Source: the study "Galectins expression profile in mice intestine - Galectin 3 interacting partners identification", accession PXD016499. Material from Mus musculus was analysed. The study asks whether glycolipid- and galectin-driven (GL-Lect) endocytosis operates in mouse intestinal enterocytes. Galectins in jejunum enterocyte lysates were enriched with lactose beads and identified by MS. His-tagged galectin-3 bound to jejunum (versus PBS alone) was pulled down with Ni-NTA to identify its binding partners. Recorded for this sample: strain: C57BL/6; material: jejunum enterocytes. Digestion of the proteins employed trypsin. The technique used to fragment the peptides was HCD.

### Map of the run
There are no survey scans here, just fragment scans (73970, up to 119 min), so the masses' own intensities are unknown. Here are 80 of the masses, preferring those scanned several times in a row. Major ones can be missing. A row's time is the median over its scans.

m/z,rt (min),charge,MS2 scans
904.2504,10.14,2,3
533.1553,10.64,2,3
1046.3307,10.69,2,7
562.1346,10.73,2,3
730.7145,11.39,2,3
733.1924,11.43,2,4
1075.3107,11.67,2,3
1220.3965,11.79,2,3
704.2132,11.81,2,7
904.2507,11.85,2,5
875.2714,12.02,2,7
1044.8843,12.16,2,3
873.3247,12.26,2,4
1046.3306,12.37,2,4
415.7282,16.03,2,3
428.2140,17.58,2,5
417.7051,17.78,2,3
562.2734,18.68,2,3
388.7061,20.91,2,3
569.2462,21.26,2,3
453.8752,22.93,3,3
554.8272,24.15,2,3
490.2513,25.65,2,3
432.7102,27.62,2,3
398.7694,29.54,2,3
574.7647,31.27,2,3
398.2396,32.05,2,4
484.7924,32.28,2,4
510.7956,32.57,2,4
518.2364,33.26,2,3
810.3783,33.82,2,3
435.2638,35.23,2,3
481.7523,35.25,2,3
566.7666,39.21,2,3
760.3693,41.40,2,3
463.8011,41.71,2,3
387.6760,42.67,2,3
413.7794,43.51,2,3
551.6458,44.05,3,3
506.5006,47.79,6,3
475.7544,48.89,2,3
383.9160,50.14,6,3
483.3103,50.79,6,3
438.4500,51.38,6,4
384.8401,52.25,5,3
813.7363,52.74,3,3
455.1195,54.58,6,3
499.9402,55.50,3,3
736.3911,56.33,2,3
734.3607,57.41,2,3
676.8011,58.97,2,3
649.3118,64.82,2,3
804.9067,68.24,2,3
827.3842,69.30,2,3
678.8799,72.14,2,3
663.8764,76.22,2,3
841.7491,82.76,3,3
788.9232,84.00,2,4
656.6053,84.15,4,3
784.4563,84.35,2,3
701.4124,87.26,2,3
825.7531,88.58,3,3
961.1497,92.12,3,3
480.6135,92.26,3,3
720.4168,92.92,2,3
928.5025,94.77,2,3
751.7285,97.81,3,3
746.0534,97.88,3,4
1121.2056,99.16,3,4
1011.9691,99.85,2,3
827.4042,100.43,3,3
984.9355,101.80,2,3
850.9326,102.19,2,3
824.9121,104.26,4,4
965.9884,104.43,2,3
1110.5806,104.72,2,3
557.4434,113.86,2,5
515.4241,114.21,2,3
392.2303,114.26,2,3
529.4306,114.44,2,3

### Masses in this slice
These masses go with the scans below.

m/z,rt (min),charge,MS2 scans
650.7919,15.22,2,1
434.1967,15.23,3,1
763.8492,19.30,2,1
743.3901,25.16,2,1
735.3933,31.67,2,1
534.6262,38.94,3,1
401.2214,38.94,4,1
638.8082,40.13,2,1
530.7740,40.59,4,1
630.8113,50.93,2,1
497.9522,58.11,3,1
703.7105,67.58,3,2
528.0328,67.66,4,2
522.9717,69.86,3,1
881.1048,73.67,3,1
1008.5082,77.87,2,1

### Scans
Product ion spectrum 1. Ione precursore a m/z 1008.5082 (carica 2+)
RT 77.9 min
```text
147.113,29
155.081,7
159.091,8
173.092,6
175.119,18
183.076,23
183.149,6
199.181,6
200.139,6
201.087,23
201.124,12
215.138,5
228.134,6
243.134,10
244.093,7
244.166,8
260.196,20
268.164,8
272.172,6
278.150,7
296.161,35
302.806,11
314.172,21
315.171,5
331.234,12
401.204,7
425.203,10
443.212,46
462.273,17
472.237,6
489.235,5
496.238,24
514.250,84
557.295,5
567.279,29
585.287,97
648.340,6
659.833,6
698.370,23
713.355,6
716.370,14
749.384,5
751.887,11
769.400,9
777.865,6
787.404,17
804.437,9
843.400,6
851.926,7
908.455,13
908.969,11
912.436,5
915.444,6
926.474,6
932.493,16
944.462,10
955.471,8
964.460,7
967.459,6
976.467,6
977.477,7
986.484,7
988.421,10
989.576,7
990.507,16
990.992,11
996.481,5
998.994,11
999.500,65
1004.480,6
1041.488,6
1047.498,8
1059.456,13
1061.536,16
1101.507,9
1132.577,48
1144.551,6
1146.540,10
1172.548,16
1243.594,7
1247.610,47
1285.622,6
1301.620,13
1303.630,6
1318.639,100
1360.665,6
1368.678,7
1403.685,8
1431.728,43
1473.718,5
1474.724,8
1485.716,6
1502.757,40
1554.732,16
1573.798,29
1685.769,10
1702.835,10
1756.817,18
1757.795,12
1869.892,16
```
Labelled peaks:
147.113: y1 +K
260.196: y2 +I
331.234: y3 +A
462.273: y4 +M
648.340: y6 +GE
804.437: y7 +R
932.493: y8 +Q
1061.536: y9 +E
1132.577: y10 +A
1247.610: y11 +D
1318.639: y12 +A
659.833: y12++
1431.728: y13 +I
716.370: y13++
1502.757: y14 +A
751.887: y14++
1573.798: y15 +A
787.404: y15++
1702.835: y16 +E
851.926: y16++
908.455: y17++ +L
201.087: b2 +(ac)-AS
314.172: b3 +L
443.212: b4 +E
514.250: b5 +A
585.287: b6 +A
698.370: b7 +I
769.400: b8 +A
955.471: b10 +DA
1368.678: b13 +EQR
713.355: b14++ +G
1554.732: b15 +E
777.865: b15++
1685.769: b16 +M
843.400: b16++
1756.817: b17 +A
1869.892: b18 +I
1301.620: y12-NH3
1485.716: y14-NH3
183.076: b2-H2O
296.161: b3-H2O
425.203: b4-H2O
496.238: b5-H2O
567.279: b6-H2O
173.092: a2
557.295: a6
999.500: prec-H2O++
201.124: int SL
215.138: int LE-CO
243.134: int LE
401.204: int SLEA
Proposed peptide: (ac)-ASLEAAIADAEQRGEMAIK (favoured)

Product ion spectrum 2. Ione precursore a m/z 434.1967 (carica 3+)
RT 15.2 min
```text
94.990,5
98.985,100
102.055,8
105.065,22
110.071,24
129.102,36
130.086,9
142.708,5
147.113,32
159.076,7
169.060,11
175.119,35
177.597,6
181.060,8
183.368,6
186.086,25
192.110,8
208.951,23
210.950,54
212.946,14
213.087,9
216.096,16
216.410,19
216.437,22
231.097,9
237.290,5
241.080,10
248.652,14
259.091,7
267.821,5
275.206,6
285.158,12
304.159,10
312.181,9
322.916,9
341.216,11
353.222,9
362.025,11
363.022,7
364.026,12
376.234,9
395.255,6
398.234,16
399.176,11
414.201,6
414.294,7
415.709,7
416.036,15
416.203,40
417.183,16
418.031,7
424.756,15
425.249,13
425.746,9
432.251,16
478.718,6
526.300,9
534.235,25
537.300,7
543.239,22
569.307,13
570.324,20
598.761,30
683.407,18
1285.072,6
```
Labelled peaks:
175.119: y1 +R
304.159: y2 +E
432.251: y3 +K
569.307: y4 +H
285.158: y4++
414.201: y6++ +EE
478.718: y7++ +E
543.239: y8++ +E
216.096: b2 +SQ
534.235: y8-H2O++
598.761: y9-NH3++
102.055: immonium E
110.071: immonium H
Proposed peptide: SQEEEEHKER (secure)

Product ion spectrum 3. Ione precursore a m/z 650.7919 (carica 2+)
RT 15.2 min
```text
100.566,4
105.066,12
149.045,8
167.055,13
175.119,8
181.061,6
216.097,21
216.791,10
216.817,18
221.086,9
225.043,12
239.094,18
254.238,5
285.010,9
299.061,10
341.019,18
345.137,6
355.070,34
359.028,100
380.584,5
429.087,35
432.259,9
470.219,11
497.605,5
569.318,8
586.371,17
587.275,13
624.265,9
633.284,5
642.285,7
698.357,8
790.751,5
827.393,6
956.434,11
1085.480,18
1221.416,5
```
The same neutral mass as scan 2, at another charge and at about the same time. Shared peaks include that scan's b2, y1, y3 and y4.
Labelled peaks:
175.119: y1 +R
432.259: y3 +KE
569.318: y4 +H
698.357: y5 +E
827.393: y6 +E
956.434: y7 +E
1085.480: y8 +E
216.097: b2 +SQ
345.137: b3 +E
470.219: y7-NH3++
642.285: prec-NH3++
Proposed peptide: SQEEEEHKER (secure)

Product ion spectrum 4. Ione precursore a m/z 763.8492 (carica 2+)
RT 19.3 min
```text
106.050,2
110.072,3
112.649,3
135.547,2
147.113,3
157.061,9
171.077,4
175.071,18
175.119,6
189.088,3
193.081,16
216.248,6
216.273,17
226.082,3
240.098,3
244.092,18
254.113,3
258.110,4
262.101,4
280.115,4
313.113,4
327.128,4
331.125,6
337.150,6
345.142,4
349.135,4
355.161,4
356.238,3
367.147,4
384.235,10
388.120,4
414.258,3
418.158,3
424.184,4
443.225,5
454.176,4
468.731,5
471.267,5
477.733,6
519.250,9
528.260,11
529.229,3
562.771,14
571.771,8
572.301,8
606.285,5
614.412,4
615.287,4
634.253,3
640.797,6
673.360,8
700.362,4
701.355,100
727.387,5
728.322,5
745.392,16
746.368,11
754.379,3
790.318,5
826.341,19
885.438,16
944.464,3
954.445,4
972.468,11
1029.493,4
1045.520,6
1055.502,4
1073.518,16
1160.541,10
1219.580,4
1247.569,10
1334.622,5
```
Labelled peaks:
106.050: y1 +S
193.081: y2 +S
280.115: y3 +S
367.147: y4 +S
454.176: y5 +S
826.341: y9
384.235: b3 +RQV
471.267: b4 +S
701.355: b6 +TE
885.438: b8 +PS
443.225: b8++
972.468: b9 +S
1073.518: b10 +T
1160.541: b11 +S
1247.569: b12 +S
1334.622: b13 +S
175.071: y2-H2O
262.101: y3-H2O
349.135: y4-H2O
477.733: b9-H2O++
1055.502: b10-H2O
528.260: b10-H2O++
571.771: b11-H2O++
615.287: b12-H2O++
356.238: a3
673.360: a6
1045.520: a10
171.077: int ST-H2O
189.088: int ST
Proposed peptide: RQVSTEPSSTSSSSS (secure)

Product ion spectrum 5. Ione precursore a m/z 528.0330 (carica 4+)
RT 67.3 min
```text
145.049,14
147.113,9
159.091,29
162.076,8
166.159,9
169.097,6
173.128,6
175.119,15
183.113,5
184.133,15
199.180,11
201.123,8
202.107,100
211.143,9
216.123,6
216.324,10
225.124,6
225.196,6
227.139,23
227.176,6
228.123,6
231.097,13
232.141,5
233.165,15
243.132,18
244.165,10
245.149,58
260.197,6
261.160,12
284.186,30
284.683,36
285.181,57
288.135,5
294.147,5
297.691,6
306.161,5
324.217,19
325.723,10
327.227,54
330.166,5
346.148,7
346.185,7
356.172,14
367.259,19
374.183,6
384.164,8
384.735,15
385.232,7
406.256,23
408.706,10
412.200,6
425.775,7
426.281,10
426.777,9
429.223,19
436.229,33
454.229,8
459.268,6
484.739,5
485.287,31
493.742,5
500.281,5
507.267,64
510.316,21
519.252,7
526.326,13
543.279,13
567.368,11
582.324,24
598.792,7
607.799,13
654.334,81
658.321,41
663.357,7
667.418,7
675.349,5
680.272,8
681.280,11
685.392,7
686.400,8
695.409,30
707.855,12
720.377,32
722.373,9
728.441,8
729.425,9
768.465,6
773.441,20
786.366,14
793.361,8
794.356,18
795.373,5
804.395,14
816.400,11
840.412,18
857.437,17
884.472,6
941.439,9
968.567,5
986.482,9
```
Labelled peaks:
175.119: y1 +R
346.185: y3 +GN
459.268: y4 +L
663.357: y6 +GF
720.377: y7 +G
857.437: y8 +H
429.223: y8++
986.482: y9 +E
493.742: y9++
543.279: y10++ +V
607.799: y11++ +E
658.321: y12++ +T
707.855: y13++ +V
582.324: b6
695.409: b7 +L
840.412: y8-NH3
484.739: y9-H2O++
598.792: y11-H2O++
667.418: a7
Proposed peptide: KIGPEGLVTEVEHGGFLGNR (secure)

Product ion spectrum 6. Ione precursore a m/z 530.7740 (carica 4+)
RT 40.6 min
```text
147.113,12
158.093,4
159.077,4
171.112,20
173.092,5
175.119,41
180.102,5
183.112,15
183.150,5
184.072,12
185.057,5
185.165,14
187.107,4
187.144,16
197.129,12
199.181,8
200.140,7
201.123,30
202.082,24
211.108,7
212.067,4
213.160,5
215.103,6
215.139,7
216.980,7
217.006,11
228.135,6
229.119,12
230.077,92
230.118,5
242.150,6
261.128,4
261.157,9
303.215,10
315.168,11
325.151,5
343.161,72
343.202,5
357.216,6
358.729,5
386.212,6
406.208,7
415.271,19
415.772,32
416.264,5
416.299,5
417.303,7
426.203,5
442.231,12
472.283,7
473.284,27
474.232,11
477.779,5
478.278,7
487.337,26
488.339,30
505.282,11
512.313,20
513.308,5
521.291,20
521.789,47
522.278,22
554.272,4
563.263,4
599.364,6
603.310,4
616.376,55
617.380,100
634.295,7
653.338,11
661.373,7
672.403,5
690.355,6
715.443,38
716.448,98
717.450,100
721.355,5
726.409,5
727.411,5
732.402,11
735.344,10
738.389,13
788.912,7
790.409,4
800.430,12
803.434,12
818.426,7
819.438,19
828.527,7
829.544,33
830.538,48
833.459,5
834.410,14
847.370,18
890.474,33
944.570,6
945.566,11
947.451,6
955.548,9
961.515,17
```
Labelled peaks:
147.113: y1 +K
261.157: y2 +N
653.338: y11++
738.389: y13++ +GL
788.912: y14++ +T
229.119: b2 +EV
357.216: y3-NH3
211.108: b2-H2O
201.123: a2
Proposed peptide: EVVDTTGLNQSHLSQHLNK (probable)
Probably mixed in: NDLVEALKR (2+, m/z 529.30): y1 175.119, b2 230.077, y2 303.215, b3 343.161, y3 416.299, b4 442.231, y4 487.337, y5 616.376, y6 715.443, y7 828.527

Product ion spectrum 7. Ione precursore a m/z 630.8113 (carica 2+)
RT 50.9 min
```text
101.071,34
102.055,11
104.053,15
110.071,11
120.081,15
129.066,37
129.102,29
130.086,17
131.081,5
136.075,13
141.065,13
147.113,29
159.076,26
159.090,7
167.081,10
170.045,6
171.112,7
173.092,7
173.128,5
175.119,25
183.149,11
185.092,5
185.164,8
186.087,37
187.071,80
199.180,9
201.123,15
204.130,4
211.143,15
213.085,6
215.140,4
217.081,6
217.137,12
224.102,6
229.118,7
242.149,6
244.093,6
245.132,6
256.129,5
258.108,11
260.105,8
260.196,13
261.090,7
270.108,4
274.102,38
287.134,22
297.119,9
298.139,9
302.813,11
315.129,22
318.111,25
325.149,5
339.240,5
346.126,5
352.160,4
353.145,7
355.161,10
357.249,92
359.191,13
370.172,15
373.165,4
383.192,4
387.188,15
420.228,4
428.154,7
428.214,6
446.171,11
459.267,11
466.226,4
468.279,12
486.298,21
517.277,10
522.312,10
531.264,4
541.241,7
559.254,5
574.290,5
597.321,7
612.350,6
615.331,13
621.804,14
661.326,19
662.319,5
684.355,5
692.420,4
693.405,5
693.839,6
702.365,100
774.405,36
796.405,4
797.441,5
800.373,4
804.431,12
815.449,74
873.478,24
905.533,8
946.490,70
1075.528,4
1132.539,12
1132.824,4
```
Labelled peaks:
147.113: y1 +K
260.196: y2 +L
357.249: y3 +P
615.331: y5 +EE
702.365: y6 +S
815.449: y7 +L
946.490: y8 +M
1075.528: y9 +E
129.066: b2 +GA
186.087: b3 +G
315.129: b4 +E
446.171: b5 +M
559.254: b6 +L
129.102: y1-H2O
130.086: y1-NH3
339.240: y3-H2O
468.279: y4-H2O
597.321: y5-H2O
684.355: y6-H2O
797.441: y7-H2O
297.119: b4-H2O
428.154: b5-H2O
541.241: b6-H2O
101.071: a2
287.134: a4
621.804: prec-H2O++
159.076: int GE-CO
173.128: int LS-CO
183.149: int PL-CO
187.071: int GE
201.123: int LS
211.143: int PL
217.081: int SE
217.137: int ML-CO
245.132: int ML
258.108: int AGE
261.090: int EM
318.111: int GEM
346.126: int SEE
102.055: immonium E
104.053: immonium M
Proposed peptide: GAGEMLSEEPLK (secure)

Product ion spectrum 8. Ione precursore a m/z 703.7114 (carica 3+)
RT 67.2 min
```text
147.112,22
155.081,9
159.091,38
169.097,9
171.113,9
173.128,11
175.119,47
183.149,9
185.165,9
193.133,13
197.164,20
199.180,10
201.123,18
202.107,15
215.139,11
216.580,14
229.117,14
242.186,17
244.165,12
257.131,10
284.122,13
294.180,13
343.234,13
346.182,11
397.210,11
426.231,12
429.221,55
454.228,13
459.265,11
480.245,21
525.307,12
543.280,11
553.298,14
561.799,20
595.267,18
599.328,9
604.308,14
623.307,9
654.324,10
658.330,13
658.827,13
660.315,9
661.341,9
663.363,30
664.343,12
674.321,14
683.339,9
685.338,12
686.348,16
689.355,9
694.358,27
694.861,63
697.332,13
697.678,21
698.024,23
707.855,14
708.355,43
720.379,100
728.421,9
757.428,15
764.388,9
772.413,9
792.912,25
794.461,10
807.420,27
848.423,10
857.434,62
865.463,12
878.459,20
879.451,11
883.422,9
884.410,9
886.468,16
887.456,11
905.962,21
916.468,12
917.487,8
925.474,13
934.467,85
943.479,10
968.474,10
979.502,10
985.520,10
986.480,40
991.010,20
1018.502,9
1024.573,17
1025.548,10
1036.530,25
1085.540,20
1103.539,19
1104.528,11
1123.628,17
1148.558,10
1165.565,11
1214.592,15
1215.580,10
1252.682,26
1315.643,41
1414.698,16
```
Same neutral mass as scan 5, at another charge and at about the same time. Shared peaks include that scan's y6, y7, y8, y8++, y9, y10++, y12++ and y13++.
Labelled peaks:
175.119: y1 +R
346.182: y3 +GN
459.265: y4 +L
663.363: y6 +GF
720.379: y7 +G
857.434: y8 +H
429.221: y8++
986.480: y9 +E
1085.540: y10 +V
543.280: y10++
1214.592: y11 +E
1315.643: y12 +T
658.330: y12++
1414.698: y13 +V
707.855: y13++
764.388: y14++ +L
792.912: y15++ +G
905.962: y17++ +PE
604.308: y17+++
934.467: y18++ +G
991.010: y19++ +I
242.186: b2 +KI
525.307: b5 +GPE
1024.573: b10
1123.628: b11 +V
1252.682: b12 +E
968.474: y9-H2O
848.423: y16-H2O++
925.474: y18-H2O++
698.024: prec-NH3+++
155.081: int GP
171.113: int IG
173.128: int VT-CO
201.123: int VT
229.117: int EV
284.122: int GPE
397.210: int IGPE
658.827: y12++ isotope
Proposed peptide: KIGPEGLVTEVEHGGFLGNR (secure)

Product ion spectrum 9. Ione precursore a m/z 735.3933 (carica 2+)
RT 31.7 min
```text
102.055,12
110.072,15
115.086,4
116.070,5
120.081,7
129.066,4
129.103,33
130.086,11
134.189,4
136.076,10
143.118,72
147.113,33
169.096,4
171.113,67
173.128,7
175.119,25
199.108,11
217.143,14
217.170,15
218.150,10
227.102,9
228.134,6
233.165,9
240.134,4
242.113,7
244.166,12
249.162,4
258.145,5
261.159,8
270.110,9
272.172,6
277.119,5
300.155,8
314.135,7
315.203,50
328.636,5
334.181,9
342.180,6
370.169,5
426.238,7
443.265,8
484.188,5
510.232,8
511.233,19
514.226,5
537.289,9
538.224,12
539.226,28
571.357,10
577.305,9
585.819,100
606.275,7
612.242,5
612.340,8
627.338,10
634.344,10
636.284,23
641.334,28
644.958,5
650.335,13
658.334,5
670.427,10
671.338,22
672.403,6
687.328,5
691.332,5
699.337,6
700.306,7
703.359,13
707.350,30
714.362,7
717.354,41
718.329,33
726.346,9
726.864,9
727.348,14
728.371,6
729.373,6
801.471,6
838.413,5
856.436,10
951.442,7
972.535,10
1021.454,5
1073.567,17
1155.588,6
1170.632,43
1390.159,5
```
Labelled peaks:
147.113: y1 +K
218.150: y2 +A
315.203: y3 +P
443.265: y4 +Q
571.357: y5 +K
670.427: y6 +V
801.471: y7 +M
972.535: y9 +GN
1073.567: y10 +T
537.289: y10++
1170.632: y11 +P
585.819: y11++
650.335: y12++ +E
171.113: b2 +GI
300.155: b3 +E
1155.588: b11
129.103: y1-H2O
130.086: y1-NH3
426.238: y4-NH3
577.305: y11-NH3++
641.334: y12-H2O++
143.118: a2
169.096: int PA
199.108: int PT
227.102: int EP
102.055: immonium E
Proposed peptide: GIEPTGNMVKQPAK (secure)

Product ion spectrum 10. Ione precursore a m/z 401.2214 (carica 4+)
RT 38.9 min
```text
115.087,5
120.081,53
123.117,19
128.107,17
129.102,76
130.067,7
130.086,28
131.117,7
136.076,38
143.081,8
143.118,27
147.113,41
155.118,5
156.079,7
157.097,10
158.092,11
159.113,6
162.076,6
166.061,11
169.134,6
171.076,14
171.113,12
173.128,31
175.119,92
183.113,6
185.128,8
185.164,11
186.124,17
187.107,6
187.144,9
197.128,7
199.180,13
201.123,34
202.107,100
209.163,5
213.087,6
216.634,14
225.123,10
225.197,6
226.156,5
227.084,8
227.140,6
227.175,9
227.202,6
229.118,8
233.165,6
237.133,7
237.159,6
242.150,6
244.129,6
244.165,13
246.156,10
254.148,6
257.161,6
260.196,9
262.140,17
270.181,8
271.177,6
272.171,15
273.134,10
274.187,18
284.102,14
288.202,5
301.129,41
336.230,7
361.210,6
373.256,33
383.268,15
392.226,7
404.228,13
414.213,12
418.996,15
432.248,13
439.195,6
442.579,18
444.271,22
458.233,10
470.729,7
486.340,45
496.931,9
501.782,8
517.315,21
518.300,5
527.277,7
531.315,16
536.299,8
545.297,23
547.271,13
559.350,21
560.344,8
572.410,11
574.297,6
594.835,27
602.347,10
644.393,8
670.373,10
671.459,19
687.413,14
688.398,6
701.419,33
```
Labelled peaks:
175.119: y1 +R
274.187: y2 +V
373.256: y3 +V
486.340: y4 +L
671.459: y6 +GK
336.230: y6++
444.271: y8++ +SE
501.782: y9++ +D
545.297: y10++ +S
594.835: y11++ +V
442.579: y12+++ +H
496.931: y13+++ +Y
414.213: b3 +LYH
158.092: y1-NH3
257.161: y2-NH3
536.299: y10-H2O++
439.195: int HVSD
136.076: immonium Y
Proposed peptide: LYHVSDSEGKLVVR (secure)

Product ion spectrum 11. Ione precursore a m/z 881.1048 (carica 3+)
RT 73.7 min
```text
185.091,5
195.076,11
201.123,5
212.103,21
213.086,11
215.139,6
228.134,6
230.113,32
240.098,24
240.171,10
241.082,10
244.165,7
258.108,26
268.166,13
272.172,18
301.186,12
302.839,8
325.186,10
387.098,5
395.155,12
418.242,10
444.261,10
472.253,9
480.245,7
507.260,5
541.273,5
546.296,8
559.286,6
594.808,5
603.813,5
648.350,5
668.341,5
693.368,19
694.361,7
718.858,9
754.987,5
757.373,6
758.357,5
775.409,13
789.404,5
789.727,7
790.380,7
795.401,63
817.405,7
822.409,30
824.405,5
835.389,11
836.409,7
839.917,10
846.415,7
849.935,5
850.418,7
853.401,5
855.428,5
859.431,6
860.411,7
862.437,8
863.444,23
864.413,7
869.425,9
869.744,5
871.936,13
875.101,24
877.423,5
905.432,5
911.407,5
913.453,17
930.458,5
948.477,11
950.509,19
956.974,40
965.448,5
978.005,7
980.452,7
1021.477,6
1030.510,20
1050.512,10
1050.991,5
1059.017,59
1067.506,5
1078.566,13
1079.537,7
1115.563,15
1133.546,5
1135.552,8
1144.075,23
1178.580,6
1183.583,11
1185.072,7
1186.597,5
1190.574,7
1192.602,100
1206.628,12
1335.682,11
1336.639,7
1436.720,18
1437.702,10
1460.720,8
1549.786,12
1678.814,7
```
Labelled peaks:
418.242: y4
546.296: y5 +Q
693.368: y6 +F
822.409: y7 +E
950.509: y8 +K
1078.566: y9 +Q
1206.628: y10 +Q
603.813: y10++
1335.682: y11 +E
668.341: y11++
1436.720: y12 +T
718.858: y12++
1549.786: y13 +L
775.409: y13++
1678.814: y14 +E
839.917: y14++
913.453: y15++ +F
956.974: y16++ +S
1030.510: y17++ +F
1059.017: y18++ +G
1115.563: y19++ +L
1144.075: y20++ +G
1192.602: y21++ +P
795.401: y21+++
258.108: b2 +QE
594.808: y10-H2O++
948.477: y16-NH3++
1050.512: y18-NH3++
1135.552: y20-NH3++
1183.583: y21-H2O++
240.098: b2-H2O
241.082: b2-NH3
395.155: b4-NH3
507.260: b5-H2O
230.113: a2
875.101: prec-H2O+++
215.139: int LT
228.134: int GLG
268.166: int PGL
325.186: int PGLG
472.253: int PGLGF
559.286: int PGLGFS
Proposed peptide: QEPGLGFSFELTEQQKEFQATAR (secure)

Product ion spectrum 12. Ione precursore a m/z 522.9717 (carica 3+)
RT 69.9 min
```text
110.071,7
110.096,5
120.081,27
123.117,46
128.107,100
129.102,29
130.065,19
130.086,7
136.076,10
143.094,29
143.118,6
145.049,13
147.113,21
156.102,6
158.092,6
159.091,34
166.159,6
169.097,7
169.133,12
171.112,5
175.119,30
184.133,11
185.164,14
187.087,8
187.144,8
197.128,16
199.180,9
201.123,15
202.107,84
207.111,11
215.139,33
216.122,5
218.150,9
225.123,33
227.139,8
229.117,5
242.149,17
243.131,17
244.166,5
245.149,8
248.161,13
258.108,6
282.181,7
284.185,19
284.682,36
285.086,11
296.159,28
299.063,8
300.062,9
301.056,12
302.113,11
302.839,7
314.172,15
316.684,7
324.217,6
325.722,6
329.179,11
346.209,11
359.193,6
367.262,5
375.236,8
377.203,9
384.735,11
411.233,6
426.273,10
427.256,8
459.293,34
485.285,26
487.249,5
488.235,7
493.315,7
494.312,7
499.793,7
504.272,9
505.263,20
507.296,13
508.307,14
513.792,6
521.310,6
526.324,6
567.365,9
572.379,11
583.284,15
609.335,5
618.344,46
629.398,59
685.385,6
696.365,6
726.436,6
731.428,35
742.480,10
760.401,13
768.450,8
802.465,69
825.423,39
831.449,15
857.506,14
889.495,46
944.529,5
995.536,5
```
Labelled peaks:
147.113: y1 +K
218.150: y2 +A
346.209: y3 +Q
459.293: y4 +I
572.379: y5 +I
629.398: y6 +G
742.480: y7 +L
857.506: y8 +D
411.233: b4
825.423: b7 +LWD
995.536: b9 +LG
129.102: y1-H2O
130.086: y1-NH3
201.123: y2-NH3
329.179: y3-NH3
513.792: y9-NH3++
507.296: b5-NH3
159.091: immonium W
Proposed peptide: KNPALWDLGIIQAK (secure)

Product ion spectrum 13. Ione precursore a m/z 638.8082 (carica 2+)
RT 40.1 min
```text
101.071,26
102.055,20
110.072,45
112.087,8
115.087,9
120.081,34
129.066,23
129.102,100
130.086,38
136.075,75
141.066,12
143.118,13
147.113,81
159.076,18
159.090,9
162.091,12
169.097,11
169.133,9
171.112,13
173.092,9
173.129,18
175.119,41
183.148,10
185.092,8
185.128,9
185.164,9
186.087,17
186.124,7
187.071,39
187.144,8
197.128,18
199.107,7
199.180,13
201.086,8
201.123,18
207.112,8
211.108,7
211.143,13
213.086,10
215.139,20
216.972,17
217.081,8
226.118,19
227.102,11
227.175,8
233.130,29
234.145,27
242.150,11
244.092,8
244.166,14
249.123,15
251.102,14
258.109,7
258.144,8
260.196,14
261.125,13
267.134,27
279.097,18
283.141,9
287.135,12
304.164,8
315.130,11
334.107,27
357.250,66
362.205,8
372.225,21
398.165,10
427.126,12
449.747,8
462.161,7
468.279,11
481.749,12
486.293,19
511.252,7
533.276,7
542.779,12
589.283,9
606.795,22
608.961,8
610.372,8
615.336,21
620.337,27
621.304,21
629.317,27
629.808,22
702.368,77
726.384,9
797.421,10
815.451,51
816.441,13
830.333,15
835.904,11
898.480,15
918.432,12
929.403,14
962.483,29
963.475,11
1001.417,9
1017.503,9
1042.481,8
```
Against scan 7, this peptide measures about 15.99 Da heavier. The peaks in common include that scan's b3, b4, y1, y2, y3, y5, y6 and y7. Moved by the same mass: scan 7's b5 to 462.161, y8 to 962.483.
Labelled peaks:
147.113: y1 +K
260.196: y2 +L
357.250: y3 +P
486.293: y4 +E
615.336: y5 +E
702.368: y6 +S
815.451: y7 +L
962.483: y8 +M(ox)
481.749: y8++
129.066: b2 +GA
186.087: b3 +G
315.130: b4 +E
462.161: b5 +M(ox)
129.102: y1-H2O
130.086: y1-NH3
468.279: y4-H2O
449.747: y8-CH4SO++
398.165: b5-CH4SO
511.252: b6-CH4SO
101.071: a2
287.135: a4
629.808: prec-H2O++
258.109: int AGE
334.107: int GEM(ox)
102.055: immonium E
Proposed peptide: GAGEM(ox)LSEEPLK (secure)

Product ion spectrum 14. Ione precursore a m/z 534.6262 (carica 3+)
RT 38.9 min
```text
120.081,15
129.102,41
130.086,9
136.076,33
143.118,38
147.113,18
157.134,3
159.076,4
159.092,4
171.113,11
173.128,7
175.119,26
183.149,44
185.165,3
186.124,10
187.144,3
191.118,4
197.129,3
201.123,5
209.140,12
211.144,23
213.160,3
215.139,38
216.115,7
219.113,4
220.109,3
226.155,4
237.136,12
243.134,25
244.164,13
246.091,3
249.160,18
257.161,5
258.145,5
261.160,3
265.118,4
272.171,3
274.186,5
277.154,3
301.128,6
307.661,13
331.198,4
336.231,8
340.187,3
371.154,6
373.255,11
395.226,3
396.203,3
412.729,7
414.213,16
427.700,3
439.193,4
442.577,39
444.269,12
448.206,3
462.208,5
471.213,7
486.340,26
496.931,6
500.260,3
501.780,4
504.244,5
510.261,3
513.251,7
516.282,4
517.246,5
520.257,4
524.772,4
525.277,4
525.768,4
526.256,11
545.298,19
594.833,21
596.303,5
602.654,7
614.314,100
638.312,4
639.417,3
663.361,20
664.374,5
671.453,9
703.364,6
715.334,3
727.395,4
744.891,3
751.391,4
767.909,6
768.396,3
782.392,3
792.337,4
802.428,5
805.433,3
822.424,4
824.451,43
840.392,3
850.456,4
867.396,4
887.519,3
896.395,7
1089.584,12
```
The same neutral mass as scan 10, in a different charge state and at about the same time. The peaks in common include scan 10's y6, y6++, y8++, y9++, y10++, y11++, y12+++ and y13+++.
Labelled peaks:
175.119: y1 +R
274.186: y2 +V
373.255: y3 +V
486.340: y4 +L
671.453: y6 +GK
336.231: y6++
444.269: y8++ +SE
501.780: y9++ +D
1089.584: y10 +S
545.298: y10++
594.833: y11++ +V
663.361: y12++ +H
442.577: y12+++
744.891: y13++ +Y
496.931: y13+++
277.154: b2 +LY
414.213: b3 +H
715.334: b6 +VSD
257.161: y2-NH3
396.203: b3-H2O
249.160: a2
439.193: int HVSD
136.076: immonium Y
Proposed peptide: LYHVSDSEGKLVVR (secure)
Probably mixed in: IEPIPGESPK (2+, m/z 533.79): y1 147.113, b2 243.134, y2 244.164, y3 331.198, b3 340.187, y6 614.314, y7 727.395, y8 824.451

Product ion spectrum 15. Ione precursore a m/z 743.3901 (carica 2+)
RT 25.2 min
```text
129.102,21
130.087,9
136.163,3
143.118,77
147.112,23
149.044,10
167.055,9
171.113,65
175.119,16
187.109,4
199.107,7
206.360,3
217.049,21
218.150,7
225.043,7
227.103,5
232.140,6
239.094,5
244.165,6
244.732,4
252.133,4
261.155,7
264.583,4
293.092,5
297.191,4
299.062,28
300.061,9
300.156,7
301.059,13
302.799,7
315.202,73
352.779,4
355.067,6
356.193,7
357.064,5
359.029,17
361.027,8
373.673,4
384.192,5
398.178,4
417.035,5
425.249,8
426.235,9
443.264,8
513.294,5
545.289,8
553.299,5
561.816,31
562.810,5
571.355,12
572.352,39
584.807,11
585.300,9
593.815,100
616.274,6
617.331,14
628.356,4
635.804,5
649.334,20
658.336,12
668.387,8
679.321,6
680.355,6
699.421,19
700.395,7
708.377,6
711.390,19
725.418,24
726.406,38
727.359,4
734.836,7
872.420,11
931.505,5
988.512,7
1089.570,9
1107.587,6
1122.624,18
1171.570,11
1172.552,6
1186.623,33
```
Against scan 9, this peptide measures about 15.99 Da heavier. Recurring here: scan 9's b2, b3, y1, y2, y3, y4 and y5. Moved by the same mass, divided by the ion's charge: that scan's b11 to 1171.570, y10 to 1089.570, y10++ to 545.289, y11 to 1186.623, y11++ to 593.815.
Labelled peaks:
147.112: y1 +K
218.150: y2 +A
315.202: y3 +P
443.264: y4 +Q
571.355: y5 +K
931.505: y8 +NM(ox)V
1089.570: y10 +TG
545.289: y10++
1186.623: y11 +P
593.815: y11++
658.336: y12++ +E
171.113: b2 +GI
300.156: b3 +E
1171.570: b11
129.102: y1-H2O
130.087: y1-NH3
297.191: y3-H2O
425.249: y4-H2O
426.235: y4-NH3
1122.624: y11-CH4SO
561.816: y11-CH4SO++
584.807: y11-H2O++
585.300: y11-NH3++
649.334: y12-H2O++
143.118: a2
711.390: prec-CH4SO++
199.107: int PT
227.103: int EP
616.274: int PTGNM(ox)V
Proposed peptide: GIEPTGNM(ox)VKQPAK (secure)

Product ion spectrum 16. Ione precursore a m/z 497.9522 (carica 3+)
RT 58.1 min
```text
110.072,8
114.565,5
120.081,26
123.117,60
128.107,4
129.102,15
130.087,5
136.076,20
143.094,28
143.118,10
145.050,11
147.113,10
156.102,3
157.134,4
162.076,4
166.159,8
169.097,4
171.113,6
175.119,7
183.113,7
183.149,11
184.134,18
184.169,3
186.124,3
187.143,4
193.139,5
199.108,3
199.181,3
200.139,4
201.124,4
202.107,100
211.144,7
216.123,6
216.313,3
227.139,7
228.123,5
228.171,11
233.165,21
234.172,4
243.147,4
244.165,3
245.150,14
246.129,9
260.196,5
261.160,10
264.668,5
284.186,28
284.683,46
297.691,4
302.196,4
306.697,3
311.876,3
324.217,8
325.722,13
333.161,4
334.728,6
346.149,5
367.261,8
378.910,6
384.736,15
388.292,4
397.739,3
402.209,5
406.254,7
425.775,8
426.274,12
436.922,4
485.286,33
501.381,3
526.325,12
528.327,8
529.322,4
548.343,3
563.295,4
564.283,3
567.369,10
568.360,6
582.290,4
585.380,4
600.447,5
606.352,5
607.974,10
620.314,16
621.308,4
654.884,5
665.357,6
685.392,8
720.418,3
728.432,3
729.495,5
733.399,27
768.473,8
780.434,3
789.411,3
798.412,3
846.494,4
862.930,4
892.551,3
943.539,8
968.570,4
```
Labelled peaks:
147.113: y1 +K
260.196: y2 +L
388.292: y3 +K
501.381: y4 +I
600.447: y5 +V
729.495: y6 +E
892.551: y7 +Y
129.102: y1-H2O
130.087: y1-NH3
582.290: b6-H2O
200.139: a2
136.076: immonium Y
Proposed peptide: QVVDSAYEVIKLK (probable)

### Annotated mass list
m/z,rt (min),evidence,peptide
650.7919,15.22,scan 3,SQEEEEHKER
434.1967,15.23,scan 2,SQEEEEHKER
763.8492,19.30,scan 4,RQVSTEPSSTSSSSS
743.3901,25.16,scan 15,GIEPTGNM(ox)VKQPAK
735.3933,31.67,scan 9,GIEPTGNMVKQPAK
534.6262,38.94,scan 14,LYHVSDSEGKLVVR
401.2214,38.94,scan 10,LYHVSDSEGKLVVR
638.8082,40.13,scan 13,GAGEM(ox)LSEEPLK
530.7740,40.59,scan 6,EVVDTTGLNQSHLSQHLNK
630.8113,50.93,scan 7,GAGEMLSEEPLK
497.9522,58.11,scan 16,QVVDSAYEVIKLK
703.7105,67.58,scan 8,KIGPEGLVTEVEHGGFLGNR
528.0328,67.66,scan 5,KIGPEGLVTEVEHGGFLGNR
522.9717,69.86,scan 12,KNPALWDLGIIQAK
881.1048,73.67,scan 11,QEPGLGFSFELTEQQKEFQATAR
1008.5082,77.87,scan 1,(ac)-ASLEAAIADAEQRGEMAIK (uncertain)